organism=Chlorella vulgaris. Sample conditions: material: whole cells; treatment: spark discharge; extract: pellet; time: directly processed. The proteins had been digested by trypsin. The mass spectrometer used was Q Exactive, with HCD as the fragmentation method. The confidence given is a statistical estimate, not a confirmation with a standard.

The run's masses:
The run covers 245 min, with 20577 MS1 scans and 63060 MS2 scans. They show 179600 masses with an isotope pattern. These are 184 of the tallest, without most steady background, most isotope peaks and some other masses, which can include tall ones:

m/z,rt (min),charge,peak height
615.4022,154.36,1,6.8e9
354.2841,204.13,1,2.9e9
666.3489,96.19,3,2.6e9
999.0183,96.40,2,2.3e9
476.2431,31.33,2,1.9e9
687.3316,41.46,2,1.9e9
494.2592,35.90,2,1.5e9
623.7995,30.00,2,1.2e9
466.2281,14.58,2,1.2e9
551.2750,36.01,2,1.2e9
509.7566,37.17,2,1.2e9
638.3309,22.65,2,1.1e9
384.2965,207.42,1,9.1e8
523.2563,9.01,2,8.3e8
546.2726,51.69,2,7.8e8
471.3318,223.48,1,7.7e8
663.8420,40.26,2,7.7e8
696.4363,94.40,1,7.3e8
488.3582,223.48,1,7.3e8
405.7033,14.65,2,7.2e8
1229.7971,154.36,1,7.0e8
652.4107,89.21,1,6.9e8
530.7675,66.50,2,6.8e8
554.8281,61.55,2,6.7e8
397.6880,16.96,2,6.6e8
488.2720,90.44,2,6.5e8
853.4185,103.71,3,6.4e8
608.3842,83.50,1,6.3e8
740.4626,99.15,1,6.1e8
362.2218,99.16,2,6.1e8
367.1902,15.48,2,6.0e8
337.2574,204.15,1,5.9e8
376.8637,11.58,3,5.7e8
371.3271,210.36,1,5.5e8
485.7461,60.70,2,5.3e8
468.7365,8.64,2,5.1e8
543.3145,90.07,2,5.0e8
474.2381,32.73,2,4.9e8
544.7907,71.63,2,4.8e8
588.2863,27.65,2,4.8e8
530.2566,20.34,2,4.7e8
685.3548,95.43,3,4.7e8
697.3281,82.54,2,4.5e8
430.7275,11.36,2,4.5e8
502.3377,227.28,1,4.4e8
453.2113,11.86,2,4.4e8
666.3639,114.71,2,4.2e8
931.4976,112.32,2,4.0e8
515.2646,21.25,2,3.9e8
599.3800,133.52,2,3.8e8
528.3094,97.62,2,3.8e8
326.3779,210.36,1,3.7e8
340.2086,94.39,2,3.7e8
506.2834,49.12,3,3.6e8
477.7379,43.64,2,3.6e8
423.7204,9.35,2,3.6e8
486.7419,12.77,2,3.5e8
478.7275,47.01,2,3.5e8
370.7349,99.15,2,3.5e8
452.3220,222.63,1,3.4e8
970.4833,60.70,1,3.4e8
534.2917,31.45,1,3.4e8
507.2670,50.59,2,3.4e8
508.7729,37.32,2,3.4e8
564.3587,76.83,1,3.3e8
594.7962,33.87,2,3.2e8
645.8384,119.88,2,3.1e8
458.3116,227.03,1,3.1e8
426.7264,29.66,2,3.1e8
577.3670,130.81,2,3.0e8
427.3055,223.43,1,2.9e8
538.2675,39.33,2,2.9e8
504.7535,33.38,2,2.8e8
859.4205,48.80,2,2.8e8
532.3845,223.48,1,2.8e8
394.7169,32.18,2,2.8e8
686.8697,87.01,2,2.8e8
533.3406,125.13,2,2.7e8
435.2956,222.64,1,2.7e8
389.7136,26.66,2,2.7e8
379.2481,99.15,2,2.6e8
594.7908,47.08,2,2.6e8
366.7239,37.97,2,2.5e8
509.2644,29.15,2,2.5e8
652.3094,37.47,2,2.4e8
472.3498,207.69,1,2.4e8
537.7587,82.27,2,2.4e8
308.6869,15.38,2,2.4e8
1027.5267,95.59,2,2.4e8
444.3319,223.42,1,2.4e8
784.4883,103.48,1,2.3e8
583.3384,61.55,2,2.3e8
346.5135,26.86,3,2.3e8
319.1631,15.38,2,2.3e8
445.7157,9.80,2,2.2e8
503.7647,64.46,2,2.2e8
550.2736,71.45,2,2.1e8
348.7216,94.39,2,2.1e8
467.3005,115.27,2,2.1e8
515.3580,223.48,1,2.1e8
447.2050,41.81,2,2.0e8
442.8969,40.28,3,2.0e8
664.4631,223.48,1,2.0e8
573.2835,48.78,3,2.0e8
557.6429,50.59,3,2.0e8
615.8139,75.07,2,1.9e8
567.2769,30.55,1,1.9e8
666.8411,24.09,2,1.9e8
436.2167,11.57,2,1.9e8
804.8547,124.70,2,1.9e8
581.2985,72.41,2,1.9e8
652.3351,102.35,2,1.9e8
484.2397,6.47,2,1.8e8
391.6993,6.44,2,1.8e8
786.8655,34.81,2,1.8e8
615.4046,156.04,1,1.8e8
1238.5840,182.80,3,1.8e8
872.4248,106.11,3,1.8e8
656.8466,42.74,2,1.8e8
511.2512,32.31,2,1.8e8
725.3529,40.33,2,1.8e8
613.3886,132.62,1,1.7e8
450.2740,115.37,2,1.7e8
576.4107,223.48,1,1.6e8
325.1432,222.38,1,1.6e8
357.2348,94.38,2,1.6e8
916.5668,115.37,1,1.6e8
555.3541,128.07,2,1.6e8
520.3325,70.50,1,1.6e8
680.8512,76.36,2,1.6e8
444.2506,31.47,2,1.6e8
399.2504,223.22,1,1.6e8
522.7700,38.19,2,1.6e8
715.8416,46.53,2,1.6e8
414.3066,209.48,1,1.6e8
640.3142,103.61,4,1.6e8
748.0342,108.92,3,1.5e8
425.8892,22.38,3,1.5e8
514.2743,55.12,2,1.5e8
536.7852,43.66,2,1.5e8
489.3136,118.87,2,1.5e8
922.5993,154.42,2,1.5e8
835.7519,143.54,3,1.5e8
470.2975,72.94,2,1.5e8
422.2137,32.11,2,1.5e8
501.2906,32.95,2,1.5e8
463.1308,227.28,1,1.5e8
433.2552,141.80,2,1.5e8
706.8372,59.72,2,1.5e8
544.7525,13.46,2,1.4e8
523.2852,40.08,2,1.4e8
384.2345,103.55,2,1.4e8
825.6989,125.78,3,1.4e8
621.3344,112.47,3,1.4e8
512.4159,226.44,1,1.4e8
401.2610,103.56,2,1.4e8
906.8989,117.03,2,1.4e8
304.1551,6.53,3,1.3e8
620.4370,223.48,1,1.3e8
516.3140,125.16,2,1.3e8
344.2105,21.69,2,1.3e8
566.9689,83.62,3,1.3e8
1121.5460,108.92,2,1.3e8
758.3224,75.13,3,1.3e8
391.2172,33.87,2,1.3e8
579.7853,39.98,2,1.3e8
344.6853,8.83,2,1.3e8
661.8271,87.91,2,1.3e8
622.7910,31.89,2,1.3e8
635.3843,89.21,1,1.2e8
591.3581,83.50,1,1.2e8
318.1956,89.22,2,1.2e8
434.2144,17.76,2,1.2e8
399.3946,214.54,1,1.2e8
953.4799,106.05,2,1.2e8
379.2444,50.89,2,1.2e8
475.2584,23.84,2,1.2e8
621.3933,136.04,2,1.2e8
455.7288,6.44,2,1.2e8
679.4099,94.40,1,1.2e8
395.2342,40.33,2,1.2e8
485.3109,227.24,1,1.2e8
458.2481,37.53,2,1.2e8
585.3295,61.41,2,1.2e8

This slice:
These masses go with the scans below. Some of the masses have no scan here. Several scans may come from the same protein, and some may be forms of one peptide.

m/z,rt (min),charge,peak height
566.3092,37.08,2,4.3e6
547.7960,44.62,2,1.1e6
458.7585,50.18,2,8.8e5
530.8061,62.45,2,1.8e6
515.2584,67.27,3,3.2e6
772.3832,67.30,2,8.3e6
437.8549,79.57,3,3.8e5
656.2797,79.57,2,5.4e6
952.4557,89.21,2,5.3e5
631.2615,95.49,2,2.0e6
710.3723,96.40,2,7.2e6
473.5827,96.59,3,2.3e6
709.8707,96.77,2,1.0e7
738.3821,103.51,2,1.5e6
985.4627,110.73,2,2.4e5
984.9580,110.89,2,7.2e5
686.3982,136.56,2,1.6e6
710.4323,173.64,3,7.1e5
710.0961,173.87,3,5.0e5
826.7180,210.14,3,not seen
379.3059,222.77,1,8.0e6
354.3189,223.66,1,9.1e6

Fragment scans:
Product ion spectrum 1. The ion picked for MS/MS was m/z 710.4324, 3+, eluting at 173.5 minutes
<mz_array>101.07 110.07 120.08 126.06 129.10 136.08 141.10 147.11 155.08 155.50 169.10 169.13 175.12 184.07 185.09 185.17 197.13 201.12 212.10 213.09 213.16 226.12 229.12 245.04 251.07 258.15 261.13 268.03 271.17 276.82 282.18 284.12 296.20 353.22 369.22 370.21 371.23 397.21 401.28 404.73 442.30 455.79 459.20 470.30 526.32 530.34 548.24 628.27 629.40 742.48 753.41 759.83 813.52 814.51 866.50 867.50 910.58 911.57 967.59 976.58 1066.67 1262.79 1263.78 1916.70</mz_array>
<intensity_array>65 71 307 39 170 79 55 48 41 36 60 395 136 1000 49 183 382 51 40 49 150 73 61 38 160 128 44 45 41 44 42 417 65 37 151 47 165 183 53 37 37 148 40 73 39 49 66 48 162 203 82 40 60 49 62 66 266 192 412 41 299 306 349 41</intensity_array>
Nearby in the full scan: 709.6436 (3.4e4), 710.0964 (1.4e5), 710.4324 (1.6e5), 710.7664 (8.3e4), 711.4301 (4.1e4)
Fragment matches:
* 175.12 = y1
* 185.17 = a2
* 213.16 = b2
* 226.12 = int. GPA
* 258.15 = int. VTG
* 282.18 = int. AIP
* 284.12 = int. PDA
* 296.20 = b3-H2O
* 353.22 = b4-H2O
* 371.23 = b4
* 397.21 = int. PDAI
* 401.28 = y3
* 442.30 = a5
* 455.79 = y8 2+
* 470.30 = b5
* 530.34 = y4
* 629.40 = y5
* 742.48 = y6
* 753.41 = b8
* 813.52 = y7
* 866.50 = b9
* 867.50 = b9 iso1
* 910.58 = y8
* 967.59 = y9
* 1066.67 = y10
* 1262.79 = y12
Top candidate: IVTGVPDAIPVVGPALVELLR at M+1
Probability correct: 99%
Could also be: none close

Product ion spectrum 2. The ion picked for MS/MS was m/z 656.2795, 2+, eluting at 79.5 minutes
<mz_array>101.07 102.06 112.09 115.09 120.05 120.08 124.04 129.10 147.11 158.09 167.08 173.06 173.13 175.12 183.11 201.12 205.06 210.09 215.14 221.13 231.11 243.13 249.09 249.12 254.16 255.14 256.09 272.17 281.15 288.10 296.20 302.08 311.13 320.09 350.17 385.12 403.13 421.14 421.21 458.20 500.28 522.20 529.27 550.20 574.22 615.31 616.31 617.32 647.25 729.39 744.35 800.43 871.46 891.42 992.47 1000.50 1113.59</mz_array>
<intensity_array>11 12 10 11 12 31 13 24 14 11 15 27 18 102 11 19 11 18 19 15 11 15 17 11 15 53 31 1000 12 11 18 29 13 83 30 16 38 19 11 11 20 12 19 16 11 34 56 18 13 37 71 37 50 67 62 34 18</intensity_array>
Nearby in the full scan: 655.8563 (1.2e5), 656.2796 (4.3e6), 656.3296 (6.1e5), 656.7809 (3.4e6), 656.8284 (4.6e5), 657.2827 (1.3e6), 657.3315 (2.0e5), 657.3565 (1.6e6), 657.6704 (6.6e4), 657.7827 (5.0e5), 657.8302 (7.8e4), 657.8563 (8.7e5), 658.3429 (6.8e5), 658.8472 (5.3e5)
Fragment matches:
* 102.06 = immonium E
* 112.09 = immonium R-NH3
* 120.08 = immonium F
* 158.09 = y1-NH3
* 173.06 = b2
* 175.12 = y1
* 205.06 = int. GM[+15.9949]
* 221.13 = int. TF-CO
* 231.11 = int. TF-H2O
* 249.09 = int. M[+15.9949]T
* 249.12 = int. TF
* 254.16 = y2-H2O
* 255.14 = y2-NH3
* 256.09 = b3-CH4SO
* 272.17 = y2
* 302.08 = b3-H2O
* 320.09 = b3
* 403.13 = b4-H2O
* 421.14 = b4
* 500.28 = y4
* 550.20 = b5-H2O
* 615.31 = y5
* 744.35 = y6
* 891.42 = y7
* 992.47 = y8
Top candidate: DGM[+15.9949]TFEDLDPR
Probability correct: 99%
Could also be: none close

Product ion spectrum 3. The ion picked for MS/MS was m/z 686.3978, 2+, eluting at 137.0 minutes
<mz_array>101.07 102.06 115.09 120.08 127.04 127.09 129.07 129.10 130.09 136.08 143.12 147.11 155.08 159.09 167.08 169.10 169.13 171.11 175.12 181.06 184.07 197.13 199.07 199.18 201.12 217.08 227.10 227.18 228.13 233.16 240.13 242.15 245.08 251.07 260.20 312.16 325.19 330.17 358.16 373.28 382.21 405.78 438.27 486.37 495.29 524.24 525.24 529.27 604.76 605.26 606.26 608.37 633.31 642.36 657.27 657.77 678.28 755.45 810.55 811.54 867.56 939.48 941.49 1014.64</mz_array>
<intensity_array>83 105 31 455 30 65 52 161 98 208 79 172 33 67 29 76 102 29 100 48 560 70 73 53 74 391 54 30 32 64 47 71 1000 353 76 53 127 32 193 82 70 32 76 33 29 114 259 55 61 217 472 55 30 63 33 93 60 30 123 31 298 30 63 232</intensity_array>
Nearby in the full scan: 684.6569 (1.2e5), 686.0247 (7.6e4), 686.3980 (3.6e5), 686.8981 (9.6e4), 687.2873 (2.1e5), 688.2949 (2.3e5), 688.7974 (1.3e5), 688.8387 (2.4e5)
Fragment matches:
* 101.07 = immonium Q
* 102.06 = immonium E
* 120.08 = immonium F
* 127.09 = int. GP-CO
* 129.10 = y1-H2O
* 130.09 = y1-NH3
* 147.11 = y1
* 155.08 = int. GP
* 169.13 = int. PV-CO
* 197.13 = int. PV
* 199.18 = int. II-CO
* 217.08 = a2
* 227.18 = int. II
* 228.13 = int. VQ
* 242.15 = int. QI
* 245.08 = b2
* 260.20 = y2
* 325.19 = int. PVQ
* 330.17 = a3
* 358.16 = b3
* 373.28 = y3
* 382.21 = int. GPVQ
* 405.78 = y7 2+
* 438.27 = int. PVQI
* 486.37 = y4
* 810.55 = y7
* 867.56 = y8
* 1014.64 = y9
Top candidate: DEIFGPVQIILK
Probability correct: 99%
Could also be: none close

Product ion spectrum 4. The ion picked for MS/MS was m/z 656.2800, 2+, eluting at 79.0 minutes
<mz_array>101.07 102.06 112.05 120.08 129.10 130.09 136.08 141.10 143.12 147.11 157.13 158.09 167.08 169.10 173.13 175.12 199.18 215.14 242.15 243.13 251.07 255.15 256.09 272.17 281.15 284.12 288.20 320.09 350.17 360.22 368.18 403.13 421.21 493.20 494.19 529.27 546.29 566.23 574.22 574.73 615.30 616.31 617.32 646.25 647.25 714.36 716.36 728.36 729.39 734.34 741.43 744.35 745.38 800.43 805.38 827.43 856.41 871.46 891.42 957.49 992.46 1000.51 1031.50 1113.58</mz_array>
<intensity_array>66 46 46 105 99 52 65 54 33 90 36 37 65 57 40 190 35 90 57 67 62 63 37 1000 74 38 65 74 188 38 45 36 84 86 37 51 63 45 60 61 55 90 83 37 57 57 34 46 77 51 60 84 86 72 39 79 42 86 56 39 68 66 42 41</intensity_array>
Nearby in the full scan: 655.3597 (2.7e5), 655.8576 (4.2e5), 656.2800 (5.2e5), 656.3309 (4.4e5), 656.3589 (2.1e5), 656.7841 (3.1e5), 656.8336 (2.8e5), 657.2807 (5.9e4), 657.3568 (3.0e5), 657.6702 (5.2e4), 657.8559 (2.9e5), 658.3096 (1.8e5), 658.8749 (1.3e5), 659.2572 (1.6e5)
Same precursor as scan 2. Shared peaks include that scan's b3, y1, y2, y5, y6, y7 and y8.
Fragment matches:
* 102.06 = immonium E
* 120.08 = immonium F
* 158.09 = y1-NH3
* 175.12 = y1
* 255.15 = y2-NH3
* 256.09 = b3-CH4SO
* 272.17 = y2
* 320.09 = b3
* 403.13 = b4-H2O
* 615.30 = y5
* 744.35 = y6
* 891.42 = y7
* 992.46 = y8
Top candidate: DGM[+15.9949]TFEDLDPR
Probability correct: 99%
Could also be: none close

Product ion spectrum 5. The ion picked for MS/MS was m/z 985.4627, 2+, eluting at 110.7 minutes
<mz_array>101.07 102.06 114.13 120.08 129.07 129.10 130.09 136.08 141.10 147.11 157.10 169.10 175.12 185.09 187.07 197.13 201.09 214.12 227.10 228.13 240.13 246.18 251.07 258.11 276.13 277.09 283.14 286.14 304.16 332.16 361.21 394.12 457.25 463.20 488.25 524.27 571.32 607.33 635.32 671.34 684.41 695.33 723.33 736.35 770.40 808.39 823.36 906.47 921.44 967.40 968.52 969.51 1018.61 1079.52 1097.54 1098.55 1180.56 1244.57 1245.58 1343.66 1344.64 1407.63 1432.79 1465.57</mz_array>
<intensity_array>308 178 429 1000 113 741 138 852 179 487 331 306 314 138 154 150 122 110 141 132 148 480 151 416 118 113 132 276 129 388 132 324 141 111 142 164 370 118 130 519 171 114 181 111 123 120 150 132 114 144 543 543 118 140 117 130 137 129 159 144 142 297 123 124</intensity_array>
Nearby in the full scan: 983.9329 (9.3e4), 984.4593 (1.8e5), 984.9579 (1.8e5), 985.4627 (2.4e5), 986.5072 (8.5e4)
Fragment matches:
* 101.07 = int. AG-CO
* 102.06 = immonium E
* 120.08 = immonium F
* 129.07 = int. AG
* 129.10 = a2
* 130.09 = y1-NH3
* 136.08 = immonium Y
* 147.11 = y1
* 157.10 = b2
* 187.07 = int. GE
* 201.09 = int. EA
* 227.10 = int. EP
* 246.18 = y2
* 258.11 = int. GEA
* 276.13 = int. AGF
* 277.09 = int. M[+15.9949]E
* 286.14 = b3
* 361.21 = y3
* 524.27 = y4
* 671.34 = y5
* 695.33 = y11-H2O 2+
* 723.33 = int. PTVFYD
* 770.40 = y6
* 968.52 = y8
* 1079.52 = y9-H2O
* 1097.54 = y9
* 1098.55 = y9 iso1
* 1244.57 = y10
* 1245.58 = y10 iso1
* 1407.63 = y11
Top candidate: VGEAGFYM[+15.9949]EPTVFYDVK at M+2
Probability correct: 99%
Could also be: none close

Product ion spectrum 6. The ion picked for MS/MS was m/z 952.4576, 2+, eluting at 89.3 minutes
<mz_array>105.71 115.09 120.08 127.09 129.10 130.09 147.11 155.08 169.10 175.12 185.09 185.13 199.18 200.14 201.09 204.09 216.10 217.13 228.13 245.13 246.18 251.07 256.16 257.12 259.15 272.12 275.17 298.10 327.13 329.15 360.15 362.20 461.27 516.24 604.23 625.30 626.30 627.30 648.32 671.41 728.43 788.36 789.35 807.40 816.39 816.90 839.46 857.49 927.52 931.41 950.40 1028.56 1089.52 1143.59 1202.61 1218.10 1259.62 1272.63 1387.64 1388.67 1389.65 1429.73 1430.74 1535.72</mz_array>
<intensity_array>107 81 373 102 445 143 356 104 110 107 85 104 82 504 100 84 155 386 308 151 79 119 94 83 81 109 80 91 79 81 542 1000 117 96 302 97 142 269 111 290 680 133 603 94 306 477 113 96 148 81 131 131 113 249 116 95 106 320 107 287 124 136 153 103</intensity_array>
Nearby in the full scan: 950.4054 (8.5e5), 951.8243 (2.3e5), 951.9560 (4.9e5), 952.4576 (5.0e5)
Fragment matches:
* 120.08 = immonium F
* 129.10 = a2
* 130.09 = y1-NH3
* 147.11 = y1
* 257.12 = int. AQG
* 272.12 = b3
* 275.17 = y2
* 360.15 = int. DPF
* 362.20 = y3
* 461.27 = y4
* 516.24 = b5
* 604.23 = int. PFDED
* 671.41 = y6
* 728.43 = y7
* 807.40 = y15-H2O 2+
* 816.39 = y15 2+
* 816.90 = y15 2+ iso1
* 839.46 = y8-NH3
* 927.52 = y9
* 1028.56 = y10
* 1143.59 = y11
* 1272.63 = y12
Top candidate: VGDPFDEDTAQGPLVSQK at M+1
Probability correct: 99%
Could also be: none close

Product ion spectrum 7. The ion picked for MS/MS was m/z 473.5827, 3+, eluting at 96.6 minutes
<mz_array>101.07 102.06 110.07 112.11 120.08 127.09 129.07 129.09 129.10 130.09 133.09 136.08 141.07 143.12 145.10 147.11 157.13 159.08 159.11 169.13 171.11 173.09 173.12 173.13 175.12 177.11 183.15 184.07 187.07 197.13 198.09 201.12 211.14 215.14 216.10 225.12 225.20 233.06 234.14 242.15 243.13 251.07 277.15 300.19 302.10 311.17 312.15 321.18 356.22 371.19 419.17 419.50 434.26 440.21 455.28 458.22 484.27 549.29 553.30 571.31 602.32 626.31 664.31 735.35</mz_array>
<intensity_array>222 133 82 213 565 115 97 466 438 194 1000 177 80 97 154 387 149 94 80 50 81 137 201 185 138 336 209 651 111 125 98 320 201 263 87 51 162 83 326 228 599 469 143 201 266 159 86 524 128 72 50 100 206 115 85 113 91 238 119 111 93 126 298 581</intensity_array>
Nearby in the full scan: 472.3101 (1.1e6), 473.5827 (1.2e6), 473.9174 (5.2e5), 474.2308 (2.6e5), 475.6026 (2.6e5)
Fragment matches:
* 101.07 = immonium Q
* 102.06 = immonium E
* 129.10 = y1-H2O
* 130.09 = y1-NH3
* 147.11 = y1
* 215.14 = a2
* 225.12 = b2-H2O
* 234.14 = y2
* 243.13 = b2
* 302.10 = int. ADD
* 321.18 = y3
* 356.22 = b3
* 371.19 = int. EIQ
* 434.26 = y4
* 458.22 = int. EIQS
* 484.27 = b4
* 549.29 = y5
* 553.30 = b5-H2O
* 571.31 = b5
* 664.31 = y6
* 735.35 = y7
Top candidate: LEIQSIADDISSK
Probability correct: 99%
Could also be: none close

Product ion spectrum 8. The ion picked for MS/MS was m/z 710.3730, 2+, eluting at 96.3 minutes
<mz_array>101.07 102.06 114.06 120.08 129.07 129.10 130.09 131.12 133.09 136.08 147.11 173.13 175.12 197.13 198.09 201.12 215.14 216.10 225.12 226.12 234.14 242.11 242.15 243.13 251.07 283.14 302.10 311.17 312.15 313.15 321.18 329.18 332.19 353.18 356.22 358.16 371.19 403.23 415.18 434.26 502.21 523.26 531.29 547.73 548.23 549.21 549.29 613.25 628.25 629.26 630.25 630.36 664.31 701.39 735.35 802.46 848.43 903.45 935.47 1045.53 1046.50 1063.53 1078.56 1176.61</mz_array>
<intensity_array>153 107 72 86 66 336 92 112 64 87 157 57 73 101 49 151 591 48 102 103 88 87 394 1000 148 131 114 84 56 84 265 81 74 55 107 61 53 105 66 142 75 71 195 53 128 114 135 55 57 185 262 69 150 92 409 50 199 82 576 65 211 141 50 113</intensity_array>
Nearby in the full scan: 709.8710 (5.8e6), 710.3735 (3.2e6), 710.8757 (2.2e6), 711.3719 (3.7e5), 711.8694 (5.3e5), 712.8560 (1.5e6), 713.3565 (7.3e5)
Fragment matches:
* 101.07 = immonium Q
* 102.06 = immonium E
* 129.10 = y1-H2O
* 130.09 = y1-NH3
* 147.11 = y1
* 173.13 = int. SI-CO
* 198.09 = int. QS-H2O
* 201.12 = int. SI
* 215.14 = a2
* 216.10 = int. QS
* 225.12 = b2-H2O
* 234.14 = y2
* 242.15 = int. IQ
* 243.13 = b2
* 302.10 = int. ADD
* 311.17 = int. IQS-H2O
* 321.18 = y3
* 329.18 = int. IQS
* 353.18 = int. EIQ-H2O
* 356.22 = b3
* 371.19 = int. EIQ
* 415.18 = int. IADD
* 434.26 = y4
* 523.26 = y10-H2O 2+
* 549.29 = y5
* 664.31 = y6
* 735.35 = y7
* 848.43 = y8
* 935.47 = y9
* 1046.50 = y10-NH3
* 1063.53 = y10
* 1176.61 = y11
Top candidate: LEIQSIADDISSK at M+1
Probability correct: 99%
Could also be: none close

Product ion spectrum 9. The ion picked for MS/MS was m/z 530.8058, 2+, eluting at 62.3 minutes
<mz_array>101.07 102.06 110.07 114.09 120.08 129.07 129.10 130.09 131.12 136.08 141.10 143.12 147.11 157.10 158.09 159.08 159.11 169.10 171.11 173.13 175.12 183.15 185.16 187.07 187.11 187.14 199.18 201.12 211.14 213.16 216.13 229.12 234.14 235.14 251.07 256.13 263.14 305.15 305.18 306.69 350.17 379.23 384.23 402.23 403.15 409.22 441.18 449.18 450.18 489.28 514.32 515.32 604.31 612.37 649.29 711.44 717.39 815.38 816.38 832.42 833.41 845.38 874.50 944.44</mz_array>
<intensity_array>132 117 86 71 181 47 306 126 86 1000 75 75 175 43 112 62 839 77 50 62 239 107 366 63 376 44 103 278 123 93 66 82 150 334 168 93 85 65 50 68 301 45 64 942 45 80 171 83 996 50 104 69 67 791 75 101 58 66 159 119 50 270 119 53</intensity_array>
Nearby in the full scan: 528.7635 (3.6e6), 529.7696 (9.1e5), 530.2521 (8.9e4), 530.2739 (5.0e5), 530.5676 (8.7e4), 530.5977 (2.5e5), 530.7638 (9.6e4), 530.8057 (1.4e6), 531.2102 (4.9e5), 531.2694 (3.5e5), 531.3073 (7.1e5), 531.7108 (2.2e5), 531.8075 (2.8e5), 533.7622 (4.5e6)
Fragment matches:
* 129.10 = y1-H2O
* 130.09 = y1-NH3
* 136.08 = immonium Y
* 147.11 = y1
* 159.08 = int. AS
* 159.11 = a2
* 169.10 = b2-H2O
* 183.15 = int. PL-CO
* 187.11 = b2
* 211.14 = int. PL
* 216.13 = y2-H2O
* 234.14 = y2
* 235.14 = int. VY-CO
* 256.13 = int. PAS
* 263.14 = int. VY
* 305.18 = y3
* 306.69 = y6 2+
* 350.17 = b3
* 379.23 = int. PLPA
* 384.23 = y4-H2O
* 402.23 = y4
* 515.32 = y5
* 612.37 = y6
* 711.44 = y7
* 874.50 = y8
Top candidate: SVYVPLPASK
Probability correct: 99%
Could also be: none close

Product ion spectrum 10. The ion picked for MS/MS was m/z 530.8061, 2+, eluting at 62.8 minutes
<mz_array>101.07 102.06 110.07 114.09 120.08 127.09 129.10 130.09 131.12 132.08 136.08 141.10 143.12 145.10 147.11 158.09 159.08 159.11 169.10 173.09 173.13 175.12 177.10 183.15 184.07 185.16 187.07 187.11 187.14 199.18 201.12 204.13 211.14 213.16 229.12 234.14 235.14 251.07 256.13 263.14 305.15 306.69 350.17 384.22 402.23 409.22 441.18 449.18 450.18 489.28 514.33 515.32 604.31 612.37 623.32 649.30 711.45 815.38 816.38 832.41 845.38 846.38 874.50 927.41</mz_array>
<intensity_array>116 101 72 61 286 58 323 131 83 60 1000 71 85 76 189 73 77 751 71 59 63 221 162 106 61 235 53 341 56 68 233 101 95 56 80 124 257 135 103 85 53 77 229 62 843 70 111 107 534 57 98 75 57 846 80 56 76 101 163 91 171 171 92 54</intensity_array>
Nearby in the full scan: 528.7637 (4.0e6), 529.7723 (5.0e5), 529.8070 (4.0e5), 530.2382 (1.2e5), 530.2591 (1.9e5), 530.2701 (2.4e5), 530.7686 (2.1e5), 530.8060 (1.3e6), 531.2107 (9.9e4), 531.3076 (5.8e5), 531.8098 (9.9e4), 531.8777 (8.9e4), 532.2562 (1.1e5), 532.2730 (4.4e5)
The same precursor as scan 9. Shared peaks include scan 9's y1, y2, y4, y5, y6, y6 2+, y7 and y8.
Fragment matches:
* 129.10 = y1-H2O
* 130.09 = y1-NH3
* 136.08 = immonium Y
* 147.11 = y1
* 159.08 = int. AS
* 159.11 = a2
* 169.10 = b2-H2O
* 183.15 = int. PL-CO
* 187.11 = b2
* 211.14 = int. PL
* 234.14 = y2
* 235.14 = int. VY-CO
* 256.13 = int. PAS
* 263.14 = int. VY
* 306.69 = y6 2+
* 350.17 = b3
* 384.22 = y4-H2O
* 402.23 = y4
* 515.32 = y5
* 612.37 = y6
* 711.45 = y7
* 874.50 = y8
Top candidate: SVYVPLPASK
Probability correct: 99%
Could also be: none close

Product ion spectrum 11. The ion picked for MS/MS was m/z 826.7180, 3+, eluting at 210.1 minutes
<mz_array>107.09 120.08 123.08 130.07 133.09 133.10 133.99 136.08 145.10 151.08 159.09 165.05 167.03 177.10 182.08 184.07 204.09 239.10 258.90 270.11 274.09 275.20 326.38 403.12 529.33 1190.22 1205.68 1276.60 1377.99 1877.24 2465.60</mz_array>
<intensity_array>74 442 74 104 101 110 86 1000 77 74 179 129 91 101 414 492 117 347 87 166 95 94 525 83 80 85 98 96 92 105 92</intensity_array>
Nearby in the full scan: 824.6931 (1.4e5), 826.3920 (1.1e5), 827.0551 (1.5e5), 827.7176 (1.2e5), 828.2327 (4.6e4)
Fragment matches: no ion series assigned
Top candidate: unidentified

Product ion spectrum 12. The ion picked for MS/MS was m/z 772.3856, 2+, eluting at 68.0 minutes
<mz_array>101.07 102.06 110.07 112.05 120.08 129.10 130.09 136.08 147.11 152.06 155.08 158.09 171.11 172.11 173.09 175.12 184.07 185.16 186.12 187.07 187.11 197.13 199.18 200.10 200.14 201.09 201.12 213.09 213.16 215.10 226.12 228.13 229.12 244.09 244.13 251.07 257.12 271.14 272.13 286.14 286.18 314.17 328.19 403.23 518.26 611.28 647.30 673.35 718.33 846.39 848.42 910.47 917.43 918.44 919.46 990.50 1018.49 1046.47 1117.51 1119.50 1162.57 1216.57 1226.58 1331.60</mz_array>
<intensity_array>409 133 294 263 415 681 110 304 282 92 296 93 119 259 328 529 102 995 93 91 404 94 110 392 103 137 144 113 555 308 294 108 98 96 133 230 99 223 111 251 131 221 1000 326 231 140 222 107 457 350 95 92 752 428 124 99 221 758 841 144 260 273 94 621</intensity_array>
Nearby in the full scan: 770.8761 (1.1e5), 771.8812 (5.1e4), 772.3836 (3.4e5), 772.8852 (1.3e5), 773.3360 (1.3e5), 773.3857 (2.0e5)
Fragment matches:
* 101.07 = immonium Q
* 102.06 = immonium E
* 158.09 = y1-NH3
* 171.11 = int. VA
* 172.11 = int. AQ-CO
* 173.09 = int. AE-CO
* 175.12 = y1
* 185.16 = a2
* 187.11 = int. VD-CO
* 200.10 = int. AQ
* 201.09 = int. AE
* 201.12 = int. VE-CO
* 213.16 = b2
* 215.10 = int. VD
* 229.12 = int. VE
* 271.14 = int. AQA
* 328.19 = b3
* 403.23 = y3
* 518.26 = y4
* 647.30 = y5
* 718.33 = y6
* 846.39 = y7
* 917.43 = y8
* 1046.47 = y9
* 1117.51 = y10
* 1216.57 = y11
* 1331.60 = y12
Top candidate: LVDVAEAQAEDVER
Probability correct: 99%
Could also be: none close

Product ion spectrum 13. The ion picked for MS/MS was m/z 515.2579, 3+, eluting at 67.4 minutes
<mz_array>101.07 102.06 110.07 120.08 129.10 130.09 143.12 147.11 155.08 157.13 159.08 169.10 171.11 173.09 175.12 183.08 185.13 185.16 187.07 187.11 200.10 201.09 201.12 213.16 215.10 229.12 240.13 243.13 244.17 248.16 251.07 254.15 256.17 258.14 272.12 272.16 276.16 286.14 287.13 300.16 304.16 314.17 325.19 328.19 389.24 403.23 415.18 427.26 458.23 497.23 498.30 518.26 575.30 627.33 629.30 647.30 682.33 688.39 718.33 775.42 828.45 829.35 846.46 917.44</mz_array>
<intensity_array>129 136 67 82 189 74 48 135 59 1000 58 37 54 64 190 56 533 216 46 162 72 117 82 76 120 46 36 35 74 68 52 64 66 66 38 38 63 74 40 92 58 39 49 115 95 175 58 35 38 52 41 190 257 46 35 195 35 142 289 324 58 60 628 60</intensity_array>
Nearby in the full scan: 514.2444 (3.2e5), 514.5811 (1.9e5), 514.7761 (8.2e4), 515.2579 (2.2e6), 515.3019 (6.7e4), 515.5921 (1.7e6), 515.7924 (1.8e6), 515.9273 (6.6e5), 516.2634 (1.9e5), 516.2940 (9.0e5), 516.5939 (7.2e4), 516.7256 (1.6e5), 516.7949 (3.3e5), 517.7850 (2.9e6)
Same neutral mass as scan 12, in a different charge state. Recurring here: scan 12's b2, b3, y1, y3, y4, y5, y6 and y8.
Fragment matches:
* 101.07 = immonium Q
* 102.06 = immonium E
* 175.12 = y1
* 185.16 = a2
* 213.16 = b2
* 272.12 = int. AEA
* 286.14 = int. DVA
* 287.13 = y2-NH3
* 300.16 = int. VAE
* 304.16 = y2
* 314.17 = int. VDV
* 328.19 = b3
* 403.23 = y3
* 415.18 = y7-NH3 2+
* 427.26 = b4
* 498.30 = b5
* 518.26 = y4
* 627.33 = b6
* 629.30 = y5-H2O
* 647.30 = y5
* 718.33 = y6
* 917.44 = y8
Top candidate: LVDVAEAQAEDVER
Probability correct: 99%
Could also be: none close

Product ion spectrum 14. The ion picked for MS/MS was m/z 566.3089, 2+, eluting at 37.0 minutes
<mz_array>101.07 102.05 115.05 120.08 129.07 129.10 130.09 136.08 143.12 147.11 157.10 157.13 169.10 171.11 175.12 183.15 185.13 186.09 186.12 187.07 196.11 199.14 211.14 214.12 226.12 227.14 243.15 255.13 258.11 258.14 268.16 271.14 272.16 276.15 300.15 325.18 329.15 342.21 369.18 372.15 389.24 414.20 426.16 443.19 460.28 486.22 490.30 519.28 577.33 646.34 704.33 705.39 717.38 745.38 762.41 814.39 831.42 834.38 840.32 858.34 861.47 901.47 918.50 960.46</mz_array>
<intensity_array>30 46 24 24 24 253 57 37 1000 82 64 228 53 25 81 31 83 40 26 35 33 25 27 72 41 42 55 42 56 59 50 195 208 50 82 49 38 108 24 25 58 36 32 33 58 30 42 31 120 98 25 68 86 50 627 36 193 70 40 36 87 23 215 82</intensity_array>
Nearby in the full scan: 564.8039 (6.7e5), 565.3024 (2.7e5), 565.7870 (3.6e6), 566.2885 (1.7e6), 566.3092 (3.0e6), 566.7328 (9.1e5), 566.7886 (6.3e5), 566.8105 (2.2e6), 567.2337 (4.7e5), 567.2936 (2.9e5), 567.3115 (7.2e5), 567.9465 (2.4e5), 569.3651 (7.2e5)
Fragment matches:
* 101.07 = immonium Q
* 115.05 = b2
* 175.12 = y1
* 186.12 = a3
* 196.11 = b3-H2O
* 214.12 = b3
* 243.15 = a4
* 271.14 = b4
* 490.30 = y4
* 577.33 = y5
* 705.39 = y6
* 745.38 = y7-NH3
* 762.41 = y7
* 861.47 = y8
* 901.47 = y9-NH3
* 918.50 = y9
Top candidate: GGVGVGQSTLTR
Probability correct: 99%
Could also be: none close

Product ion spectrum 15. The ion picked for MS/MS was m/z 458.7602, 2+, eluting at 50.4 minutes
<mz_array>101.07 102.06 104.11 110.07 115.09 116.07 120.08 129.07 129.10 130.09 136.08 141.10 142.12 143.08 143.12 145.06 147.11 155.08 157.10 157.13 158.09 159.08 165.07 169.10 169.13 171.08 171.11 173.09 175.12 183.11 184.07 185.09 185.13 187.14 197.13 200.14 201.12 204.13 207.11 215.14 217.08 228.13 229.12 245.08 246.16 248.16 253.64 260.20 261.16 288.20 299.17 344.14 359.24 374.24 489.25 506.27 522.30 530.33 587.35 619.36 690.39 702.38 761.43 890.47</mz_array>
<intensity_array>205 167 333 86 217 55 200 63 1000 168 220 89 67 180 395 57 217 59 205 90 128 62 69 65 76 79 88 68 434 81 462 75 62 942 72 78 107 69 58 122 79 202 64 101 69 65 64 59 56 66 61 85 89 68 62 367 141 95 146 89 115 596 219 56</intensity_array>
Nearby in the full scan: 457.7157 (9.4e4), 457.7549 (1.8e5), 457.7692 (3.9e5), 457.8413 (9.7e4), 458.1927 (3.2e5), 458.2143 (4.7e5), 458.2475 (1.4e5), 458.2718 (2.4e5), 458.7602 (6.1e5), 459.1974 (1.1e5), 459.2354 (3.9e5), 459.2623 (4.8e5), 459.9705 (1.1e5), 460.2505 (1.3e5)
Fragment matches:
* 102.06 = immonium E
* 158.09 = y1-NH3
* 175.12 = y1
* 187.14 = a2
* 197.13 = b2-H2O
* 215.14 = b2
* 246.16 = y2
* 344.14 = int. DEV
* 359.24 = y3
* 587.35 = y5
* 702.38 = y6
Top candidate: TIDEVIAR
Probability correct: 85%
Could also be: none close

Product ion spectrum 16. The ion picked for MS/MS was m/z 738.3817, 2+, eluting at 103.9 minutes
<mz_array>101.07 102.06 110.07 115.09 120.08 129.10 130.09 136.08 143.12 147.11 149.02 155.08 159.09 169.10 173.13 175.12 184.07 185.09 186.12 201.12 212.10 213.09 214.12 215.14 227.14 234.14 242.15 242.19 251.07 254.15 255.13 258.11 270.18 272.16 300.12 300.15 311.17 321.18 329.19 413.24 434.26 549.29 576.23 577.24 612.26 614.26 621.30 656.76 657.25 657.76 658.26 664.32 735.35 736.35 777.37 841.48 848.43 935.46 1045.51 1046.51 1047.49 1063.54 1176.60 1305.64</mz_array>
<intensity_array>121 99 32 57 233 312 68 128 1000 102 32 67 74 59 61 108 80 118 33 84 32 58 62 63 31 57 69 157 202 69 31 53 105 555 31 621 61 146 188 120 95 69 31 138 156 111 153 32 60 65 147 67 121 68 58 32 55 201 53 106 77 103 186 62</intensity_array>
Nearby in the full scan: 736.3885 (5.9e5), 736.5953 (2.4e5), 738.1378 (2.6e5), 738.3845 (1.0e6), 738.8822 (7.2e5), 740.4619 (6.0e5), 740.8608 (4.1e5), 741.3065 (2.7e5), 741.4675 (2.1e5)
Compared with scan 7, this peptide measures about 57.02 Da heavier. Recurring here: scan 7's y1, y2, y3, y4, y5, y6 and y7. Moved by the same mass: scan 7's b2 to 300.15, b3 to 413.24.
Fragment matches:
* 101.07 = immonium Q
* 102.06 = immonium E
* 129.10 = y1-H2O
* 130.09 = y1-NH3
* 143.12 = a1
* 147.11 = y1
* 173.13 = int. SI-CO
* 201.12 = int. SI
* 234.14 = y2
* 242.15 = int. IQ
* 272.16 = a2
* 300.15 = b2
* 321.18 = y3
* 413.24 = b3
* 434.26 = y4
* 549.29 = y5
* 664.32 = y6
* 735.35 = y7
* 848.43 = y8
* 935.46 = y9
* 1045.51 = y10-H2O
* 1046.51 = y10-NH3
* 1063.54 = y10
* 1176.60 = y11
* 1305.64 = y12
Top candidate: [+57.0215]-LEIQSIADDISSK
Probability correct: 75%
Could also be: LE[+57.0215]IQSIADDISSK [10%]
Same sequence; the site is what is uncertain.

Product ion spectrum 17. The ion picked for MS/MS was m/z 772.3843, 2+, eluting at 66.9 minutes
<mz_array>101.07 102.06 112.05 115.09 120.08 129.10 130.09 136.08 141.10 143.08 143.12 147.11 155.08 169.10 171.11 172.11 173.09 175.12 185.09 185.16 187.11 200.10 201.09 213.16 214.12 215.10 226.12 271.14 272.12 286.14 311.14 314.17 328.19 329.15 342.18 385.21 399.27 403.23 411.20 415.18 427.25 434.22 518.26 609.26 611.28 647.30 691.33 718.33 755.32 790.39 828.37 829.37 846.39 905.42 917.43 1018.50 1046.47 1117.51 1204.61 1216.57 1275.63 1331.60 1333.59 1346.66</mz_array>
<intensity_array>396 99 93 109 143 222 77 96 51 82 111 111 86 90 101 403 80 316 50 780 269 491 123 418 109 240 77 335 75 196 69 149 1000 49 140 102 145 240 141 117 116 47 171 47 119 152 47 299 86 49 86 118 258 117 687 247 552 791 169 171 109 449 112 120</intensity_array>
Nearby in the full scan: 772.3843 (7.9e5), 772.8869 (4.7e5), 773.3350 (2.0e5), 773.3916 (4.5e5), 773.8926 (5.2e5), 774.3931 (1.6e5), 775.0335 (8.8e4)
The same neutral mass as scan 13, in a different charge state and at about the same time. The peaks in common include that scan's b3, b4, y1, y3, y4, y5, y6 and y8.
Fragment matches:
* 101.07 = immonium Q
* 102.06 = immonium E
* 143.12 = int. VA-CO
* 171.11 = int. VA
* 172.11 = int. AQ-CO
* 173.09 = int. AE-CO
* 175.12 = y1
* 185.16 = a2
* 187.11 = int. VD-CO
* 200.10 = int. AQ
* 201.09 = int. AE
* 213.16 = b2
* 215.10 = int. VD
* 271.14 = int. AQA
* 272.12 = int. AEA
* 286.14 = int. DVA
* 311.14 = int. EAQ-H2O
* 314.17 = int. VDV
* 328.19 = b3
* 329.15 = int. EAQ
* 385.21 = int. VDVA
* 403.23 = y3
* 415.18 = int. DVAE
* 427.25 = b4
* 518.26 = y4
* 647.30 = y5
* 718.33 = y6
* 829.37 = y7-NH3
* 846.39 = y7
* 917.43 = y8
* 1046.47 = y9
* 1117.51 = y10
* 1216.57 = y11
* 1331.60 = y12
Top candidate: LVDVAEAQAEDVER
Probability correct: 99%
Could also be: none close

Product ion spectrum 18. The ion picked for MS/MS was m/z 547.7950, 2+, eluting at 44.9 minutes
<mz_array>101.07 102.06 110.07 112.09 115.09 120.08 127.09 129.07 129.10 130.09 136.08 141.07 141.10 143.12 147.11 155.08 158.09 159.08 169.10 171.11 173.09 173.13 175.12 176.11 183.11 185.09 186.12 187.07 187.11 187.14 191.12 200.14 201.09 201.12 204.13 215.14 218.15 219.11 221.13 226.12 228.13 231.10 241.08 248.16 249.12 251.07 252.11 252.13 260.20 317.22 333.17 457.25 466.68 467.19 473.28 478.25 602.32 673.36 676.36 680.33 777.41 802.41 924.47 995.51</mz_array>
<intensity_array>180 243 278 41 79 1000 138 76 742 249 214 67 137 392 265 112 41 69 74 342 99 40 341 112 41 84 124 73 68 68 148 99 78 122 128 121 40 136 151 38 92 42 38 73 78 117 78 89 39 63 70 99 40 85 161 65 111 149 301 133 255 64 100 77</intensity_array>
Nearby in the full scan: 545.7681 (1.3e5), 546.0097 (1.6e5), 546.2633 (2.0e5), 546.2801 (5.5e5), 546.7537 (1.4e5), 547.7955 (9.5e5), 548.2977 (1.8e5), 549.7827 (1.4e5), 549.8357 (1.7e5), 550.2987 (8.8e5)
Fragment matches:
* 120.08 = immonium F
* 129.10 = y1-H2O
* 130.09 = y1-NH3
* 143.12 = a2
* 147.11 = y1
* 171.11 = b2
* 186.12 = y2-H2O
* 187.11 = y2-NH3
* 204.13 = y2
* 317.22 = y3
* 602.32 = y6-NH3
* 676.36 = y7
* 777.41 = y8
* 924.47 = y9
* 995.51 = y10
Top candidate: VAFTGSTNIGK
Probability correct: 99%
Could also be: none close

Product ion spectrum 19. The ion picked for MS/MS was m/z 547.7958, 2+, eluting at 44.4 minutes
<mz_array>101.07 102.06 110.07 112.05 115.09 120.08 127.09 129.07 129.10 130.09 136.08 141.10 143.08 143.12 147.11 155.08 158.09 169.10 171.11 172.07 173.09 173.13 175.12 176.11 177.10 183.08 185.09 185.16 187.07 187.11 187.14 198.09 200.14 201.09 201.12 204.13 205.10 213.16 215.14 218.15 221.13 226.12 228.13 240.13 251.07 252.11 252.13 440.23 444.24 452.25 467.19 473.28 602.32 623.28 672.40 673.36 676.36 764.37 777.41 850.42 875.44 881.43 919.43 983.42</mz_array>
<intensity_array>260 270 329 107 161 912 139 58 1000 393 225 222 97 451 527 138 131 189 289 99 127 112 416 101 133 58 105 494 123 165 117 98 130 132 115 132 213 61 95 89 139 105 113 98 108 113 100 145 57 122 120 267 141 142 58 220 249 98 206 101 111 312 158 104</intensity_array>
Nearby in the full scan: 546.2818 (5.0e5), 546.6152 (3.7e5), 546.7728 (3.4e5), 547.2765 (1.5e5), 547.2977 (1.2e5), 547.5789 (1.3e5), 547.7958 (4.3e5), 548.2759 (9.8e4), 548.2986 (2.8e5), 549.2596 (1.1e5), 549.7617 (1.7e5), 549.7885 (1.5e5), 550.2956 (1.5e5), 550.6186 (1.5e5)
Same precursor as scan 18. Shared peaks include scan 18's b2, y1, y2, y7 and y8.
Fragment matches:
* 120.08 = immonium F
* 129.10 = y1-H2O
* 130.09 = y1-NH3
* 143.12 = a2
* 147.11 = y1
* 171.11 = b2
* 187.11 = y2-NH3
* 204.13 = y2
* 676.36 = y7
* 777.41 = y8
Top candidate: VAFTGSTNIGK
Probability correct: 98%
Could also be: none close

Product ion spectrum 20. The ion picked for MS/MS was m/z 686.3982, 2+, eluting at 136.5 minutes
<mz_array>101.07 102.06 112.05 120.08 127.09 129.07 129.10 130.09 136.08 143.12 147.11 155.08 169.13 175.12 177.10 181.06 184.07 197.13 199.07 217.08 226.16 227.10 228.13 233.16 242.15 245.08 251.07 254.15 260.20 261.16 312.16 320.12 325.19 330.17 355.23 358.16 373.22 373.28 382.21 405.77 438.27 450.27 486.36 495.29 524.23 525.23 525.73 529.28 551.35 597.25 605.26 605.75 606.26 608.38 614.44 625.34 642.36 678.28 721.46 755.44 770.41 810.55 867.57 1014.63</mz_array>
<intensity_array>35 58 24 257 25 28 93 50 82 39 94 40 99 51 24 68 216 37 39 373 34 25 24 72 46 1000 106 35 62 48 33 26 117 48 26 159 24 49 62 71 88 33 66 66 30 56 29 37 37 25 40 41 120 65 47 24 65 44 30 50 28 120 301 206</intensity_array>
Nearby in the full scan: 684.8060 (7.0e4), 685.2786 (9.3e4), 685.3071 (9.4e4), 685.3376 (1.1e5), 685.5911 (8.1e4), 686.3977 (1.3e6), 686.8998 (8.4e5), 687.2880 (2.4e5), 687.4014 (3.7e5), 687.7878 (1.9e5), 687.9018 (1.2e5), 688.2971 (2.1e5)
The same precursor as scan 3. Recurring here: that scan's y1, y2, y3, y4, y7, y7 2+, y8 and y9.
Fragment matches:
* 101.07 = immonium Q
* 102.06 = immonium E
* 120.08 = immonium F
* 127.09 = int. GP-CO
* 129.10 = y1-H2O
* 130.09 = y1-NH3
* 147.11 = y1
* 155.08 = int. GP
* 169.13 = int. PV-CO
* 197.13 = int. PV
* 217.08 = a2
* 228.13 = int. VQ
* 233.16 = int. IF-CO
* 242.15 = int. QI
* 245.08 = b2
* 254.15 = int. GPV
* 260.20 = y2
* 261.16 = int. IF
* 325.19 = int. PVQ
* 330.17 = a3
* 355.23 = int. QII
* 358.16 = b3
* 373.28 = y3
* 382.21 = int. GPVQ
* 405.77 = y7 2+
* 438.27 = int. PVQI
* 486.36 = y4
* 551.35 = int. PVQII
* 810.55 = y7
* 867.57 = y8
* 1014.63 = y9
Top candidate: DEIFGPVQIILK
Probability correct: 99%
Could also be: none close

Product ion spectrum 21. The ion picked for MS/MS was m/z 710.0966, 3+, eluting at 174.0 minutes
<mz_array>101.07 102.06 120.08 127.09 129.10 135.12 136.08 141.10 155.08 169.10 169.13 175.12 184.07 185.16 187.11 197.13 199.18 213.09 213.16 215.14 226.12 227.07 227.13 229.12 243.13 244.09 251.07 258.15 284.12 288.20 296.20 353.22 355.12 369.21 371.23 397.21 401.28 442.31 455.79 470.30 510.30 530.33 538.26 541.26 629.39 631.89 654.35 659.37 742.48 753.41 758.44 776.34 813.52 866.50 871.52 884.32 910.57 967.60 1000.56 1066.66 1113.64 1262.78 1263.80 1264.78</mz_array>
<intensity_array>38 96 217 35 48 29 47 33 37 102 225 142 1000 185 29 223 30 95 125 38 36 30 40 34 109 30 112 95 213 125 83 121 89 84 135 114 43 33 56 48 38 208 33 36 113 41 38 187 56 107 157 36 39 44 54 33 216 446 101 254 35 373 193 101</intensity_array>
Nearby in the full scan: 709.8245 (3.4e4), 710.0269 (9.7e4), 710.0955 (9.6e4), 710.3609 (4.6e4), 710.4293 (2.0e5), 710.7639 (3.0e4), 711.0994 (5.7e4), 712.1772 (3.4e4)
Fragment matches:
* 102.06 = immonium E
* 127.09 = int. GP-CO
* 141.10 = int. PA-CO
* 155.08 = int. GP
* 169.10 = int. PA
* 169.13 = int. VP-CO
* 175.12 = y1
* 185.16 = a2
* 197.13 = int. VP
* 213.09 = int. PD
* 213.16 = b2
* 215.14 = int. EL-CO
* 226.12 = int. GPA
* 229.12 = int. VE
* 243.13 = int. EL
* 258.15 = int. VTG
* 284.12 = int. PDA
* 288.20 = y2
* 296.20 = b3-H2O
* 353.22 = b4-H2O
* 371.23 = b4
* 397.21 = int. PDAI
* 401.28 = y3
* 455.79 = y8 2+
* 470.30 = b5
* 530.33 = y4
* 629.39 = y5
* 631.89 = y12 2+
* 742.48 = y6
* 753.41 = b8
* 813.52 = y7
* 866.50 = b9
* 910.57 = y8
* 967.60 = y9
* 1066.66 = y10
* 1262.78 = y12
Top candidate: IVTGVPDAIPVVGPALVELLR
Probability correct: 99%
Could also be: none close

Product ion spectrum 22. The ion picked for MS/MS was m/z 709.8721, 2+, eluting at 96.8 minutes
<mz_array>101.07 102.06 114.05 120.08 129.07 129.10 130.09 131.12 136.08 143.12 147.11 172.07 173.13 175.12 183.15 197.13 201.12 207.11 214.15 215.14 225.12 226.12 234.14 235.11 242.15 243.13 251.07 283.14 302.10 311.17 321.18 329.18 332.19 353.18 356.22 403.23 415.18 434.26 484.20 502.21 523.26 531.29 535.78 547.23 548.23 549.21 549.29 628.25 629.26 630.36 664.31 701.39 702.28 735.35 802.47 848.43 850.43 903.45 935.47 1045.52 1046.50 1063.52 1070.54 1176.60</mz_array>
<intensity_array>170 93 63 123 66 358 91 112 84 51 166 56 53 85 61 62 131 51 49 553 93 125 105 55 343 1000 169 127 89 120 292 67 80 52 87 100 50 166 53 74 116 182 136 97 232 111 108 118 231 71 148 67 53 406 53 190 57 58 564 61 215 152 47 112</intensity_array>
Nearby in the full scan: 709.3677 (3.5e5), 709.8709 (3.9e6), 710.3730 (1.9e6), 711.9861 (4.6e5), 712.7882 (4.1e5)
The same neutral mass as scan 7, at another charge and at about the same time. Recurring here: scan 7's b3, y1, y2, y3, y4, y5, y6 and y7.
Fragment matches:
* 101.07 = immonium Q
* 102.06 = immonium E
* 129.10 = y1-H2O
* 130.09 = y1-NH3
* 147.11 = y1
* 173.13 = int. SI-CO
* 201.12 = int. SI
* 214.15 = int. IQ-CO
* 215.14 = a2
* 225.12 = b2-H2O
* 234.14 = y2
* 242.15 = int. IQ
* 243.13 = b2
* 302.10 = int. ADD
* 311.17 = int. IQS-H2O
* 321.18 = y3
* 329.18 = int. IQS
* 356.22 = b3
* 415.18 = int. IADD
* 434.26 = y4
* 523.26 = y10-H2O 2+
* 549.29 = y5
* 664.31 = y6
* 735.35 = y7
* 848.43 = y8
* 935.47 = y9
* 1045.52 = y10-H2O
* 1046.50 = y10-NH3
* 1063.52 = y10
* 1176.60 = y11
Top candidate: LEIQSIADDISSK
Probability correct: 99%
Could also be: none close

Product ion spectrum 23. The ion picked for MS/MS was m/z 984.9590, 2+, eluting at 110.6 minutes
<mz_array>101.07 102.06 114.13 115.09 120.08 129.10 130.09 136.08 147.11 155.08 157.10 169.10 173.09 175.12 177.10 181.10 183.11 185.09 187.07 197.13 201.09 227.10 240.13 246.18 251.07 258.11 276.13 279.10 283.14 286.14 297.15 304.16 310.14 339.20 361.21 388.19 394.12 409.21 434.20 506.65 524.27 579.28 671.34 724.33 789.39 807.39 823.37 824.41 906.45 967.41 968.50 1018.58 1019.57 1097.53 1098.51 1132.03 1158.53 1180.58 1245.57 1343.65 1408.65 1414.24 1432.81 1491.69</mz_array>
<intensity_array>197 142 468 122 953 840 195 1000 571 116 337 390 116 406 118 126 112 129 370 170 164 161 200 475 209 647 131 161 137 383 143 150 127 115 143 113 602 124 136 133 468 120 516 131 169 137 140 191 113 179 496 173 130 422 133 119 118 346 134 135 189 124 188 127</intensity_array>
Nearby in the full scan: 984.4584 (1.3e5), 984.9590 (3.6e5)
Fragment matches:
* 102.06 = immonium E
* 120.08 = immonium F
* 129.10 = a2
* 130.09 = y1-NH3
* 136.08 = immonium Y
* 147.11 = y1
* 157.10 = b2
* 173.09 = int. EA-CO
* 187.07 = int. GE
* 201.09 = int. EA
* 227.10 = int. EP
* 246.18 = y2
* 258.11 = int. GEA
* 276.13 = int. AGF
* 279.10 = int. YD
* 286.14 = b3
* 361.21 = y3
* 524.27 = y4
* 671.34 = y5
* 724.33 = b7
* 968.50 = y8
* 1343.65 = y11-CH4SO
Top candidate: VGEAGFYM[+15.9949]EPTVFYDVK at M+1
Probability correct: 99%
Could also be: none close

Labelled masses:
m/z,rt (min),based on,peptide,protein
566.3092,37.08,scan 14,GGVGVGQSTLTR,petB
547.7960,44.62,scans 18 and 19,VAFTGSTNIGK,Aldehyde dehydrogenase domain-containing protein (A0A9D4TXA8)
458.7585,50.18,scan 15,TIDEVIAR,Aldehyde dehydrogenase domain-containing protein (A0A9D4TXA8)
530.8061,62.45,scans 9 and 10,SVYVPLPASK,Aldehyde dehydrogenase domain-containing protein (A0A9D4TXA8)
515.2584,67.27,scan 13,LVDVAEAQAEDVER,Aldehyde dehydrogenase domain-containing protein (A0A9D4TXA8)
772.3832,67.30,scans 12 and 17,LVDVAEAQAEDVER,Aldehyde dehydrogenase domain-containing protein (A0A9D4TXA8)
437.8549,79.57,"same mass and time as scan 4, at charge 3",DGM[+15.9949]TFEDLDPR,Aldehyde dehydrogenase domain-containing protein (A0A9D4TXA8)
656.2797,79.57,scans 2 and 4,DGM[+15.9949]TFEDLDPR,Aldehyde dehydrogenase domain-containing protein (A0A9D4TXA8)
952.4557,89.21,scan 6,VGDPFDEDTAQGPLVSQK at M+1,Aldehyde dehydrogenase domain-containing protein (A0A9D4TXA8)
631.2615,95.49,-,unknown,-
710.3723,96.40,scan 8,LEIQSIADDISSK at M+1,petB
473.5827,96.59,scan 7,LEIQSIADDISSK,petB
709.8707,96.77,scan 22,LEIQSIADDISSK,petB
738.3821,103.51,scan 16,[+57.0215]-LEIQSIADDISSK (site uncertain),petB
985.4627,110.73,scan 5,VGEAGFYM[+15.9949]EPTVFYDVK at M+2,Aldehyde dehydrogenase domain-containing protein (A0A9D4TXA8)
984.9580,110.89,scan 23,VGEAGFYM[+15.9949]EPTVFYDVK at M+1,Aldehyde dehydrogenase domain-containing protein (A0A9D4TXA8)
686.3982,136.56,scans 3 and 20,DEIFGPVQIILK,Aldehyde dehydrogenase domain-containing protein (A0A9D4TXA8)
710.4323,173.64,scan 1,IVTGVPDAIPVVGPALVELLR at M+1,petB
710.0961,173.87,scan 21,IVTGVPDAIPVVGPALVELLR,petB
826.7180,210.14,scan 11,unknown,-
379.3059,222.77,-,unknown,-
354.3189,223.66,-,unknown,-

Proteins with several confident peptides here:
- Scans 1, 7, 8, 14, 16, 21 and 22: 3 peptides of Cytochrome b6 (petB, P56321). These scans cover residues 12-24 and 150-182 of its 215 residues.
- Scans 2, 3, 4, 5, 6, 9, 10, 12, 13, 15, 17, 18, 19, 20 and 23: 8 peptides of Aldehyde dehydrogenase domain-containing protein (D9Q98_006251, A0A9D4TXA8). These scans cover residues 42-52, 57-70, 250-260, 339-356, 382-398, 406-417, 420-427 and 498-507 of its 515 residues.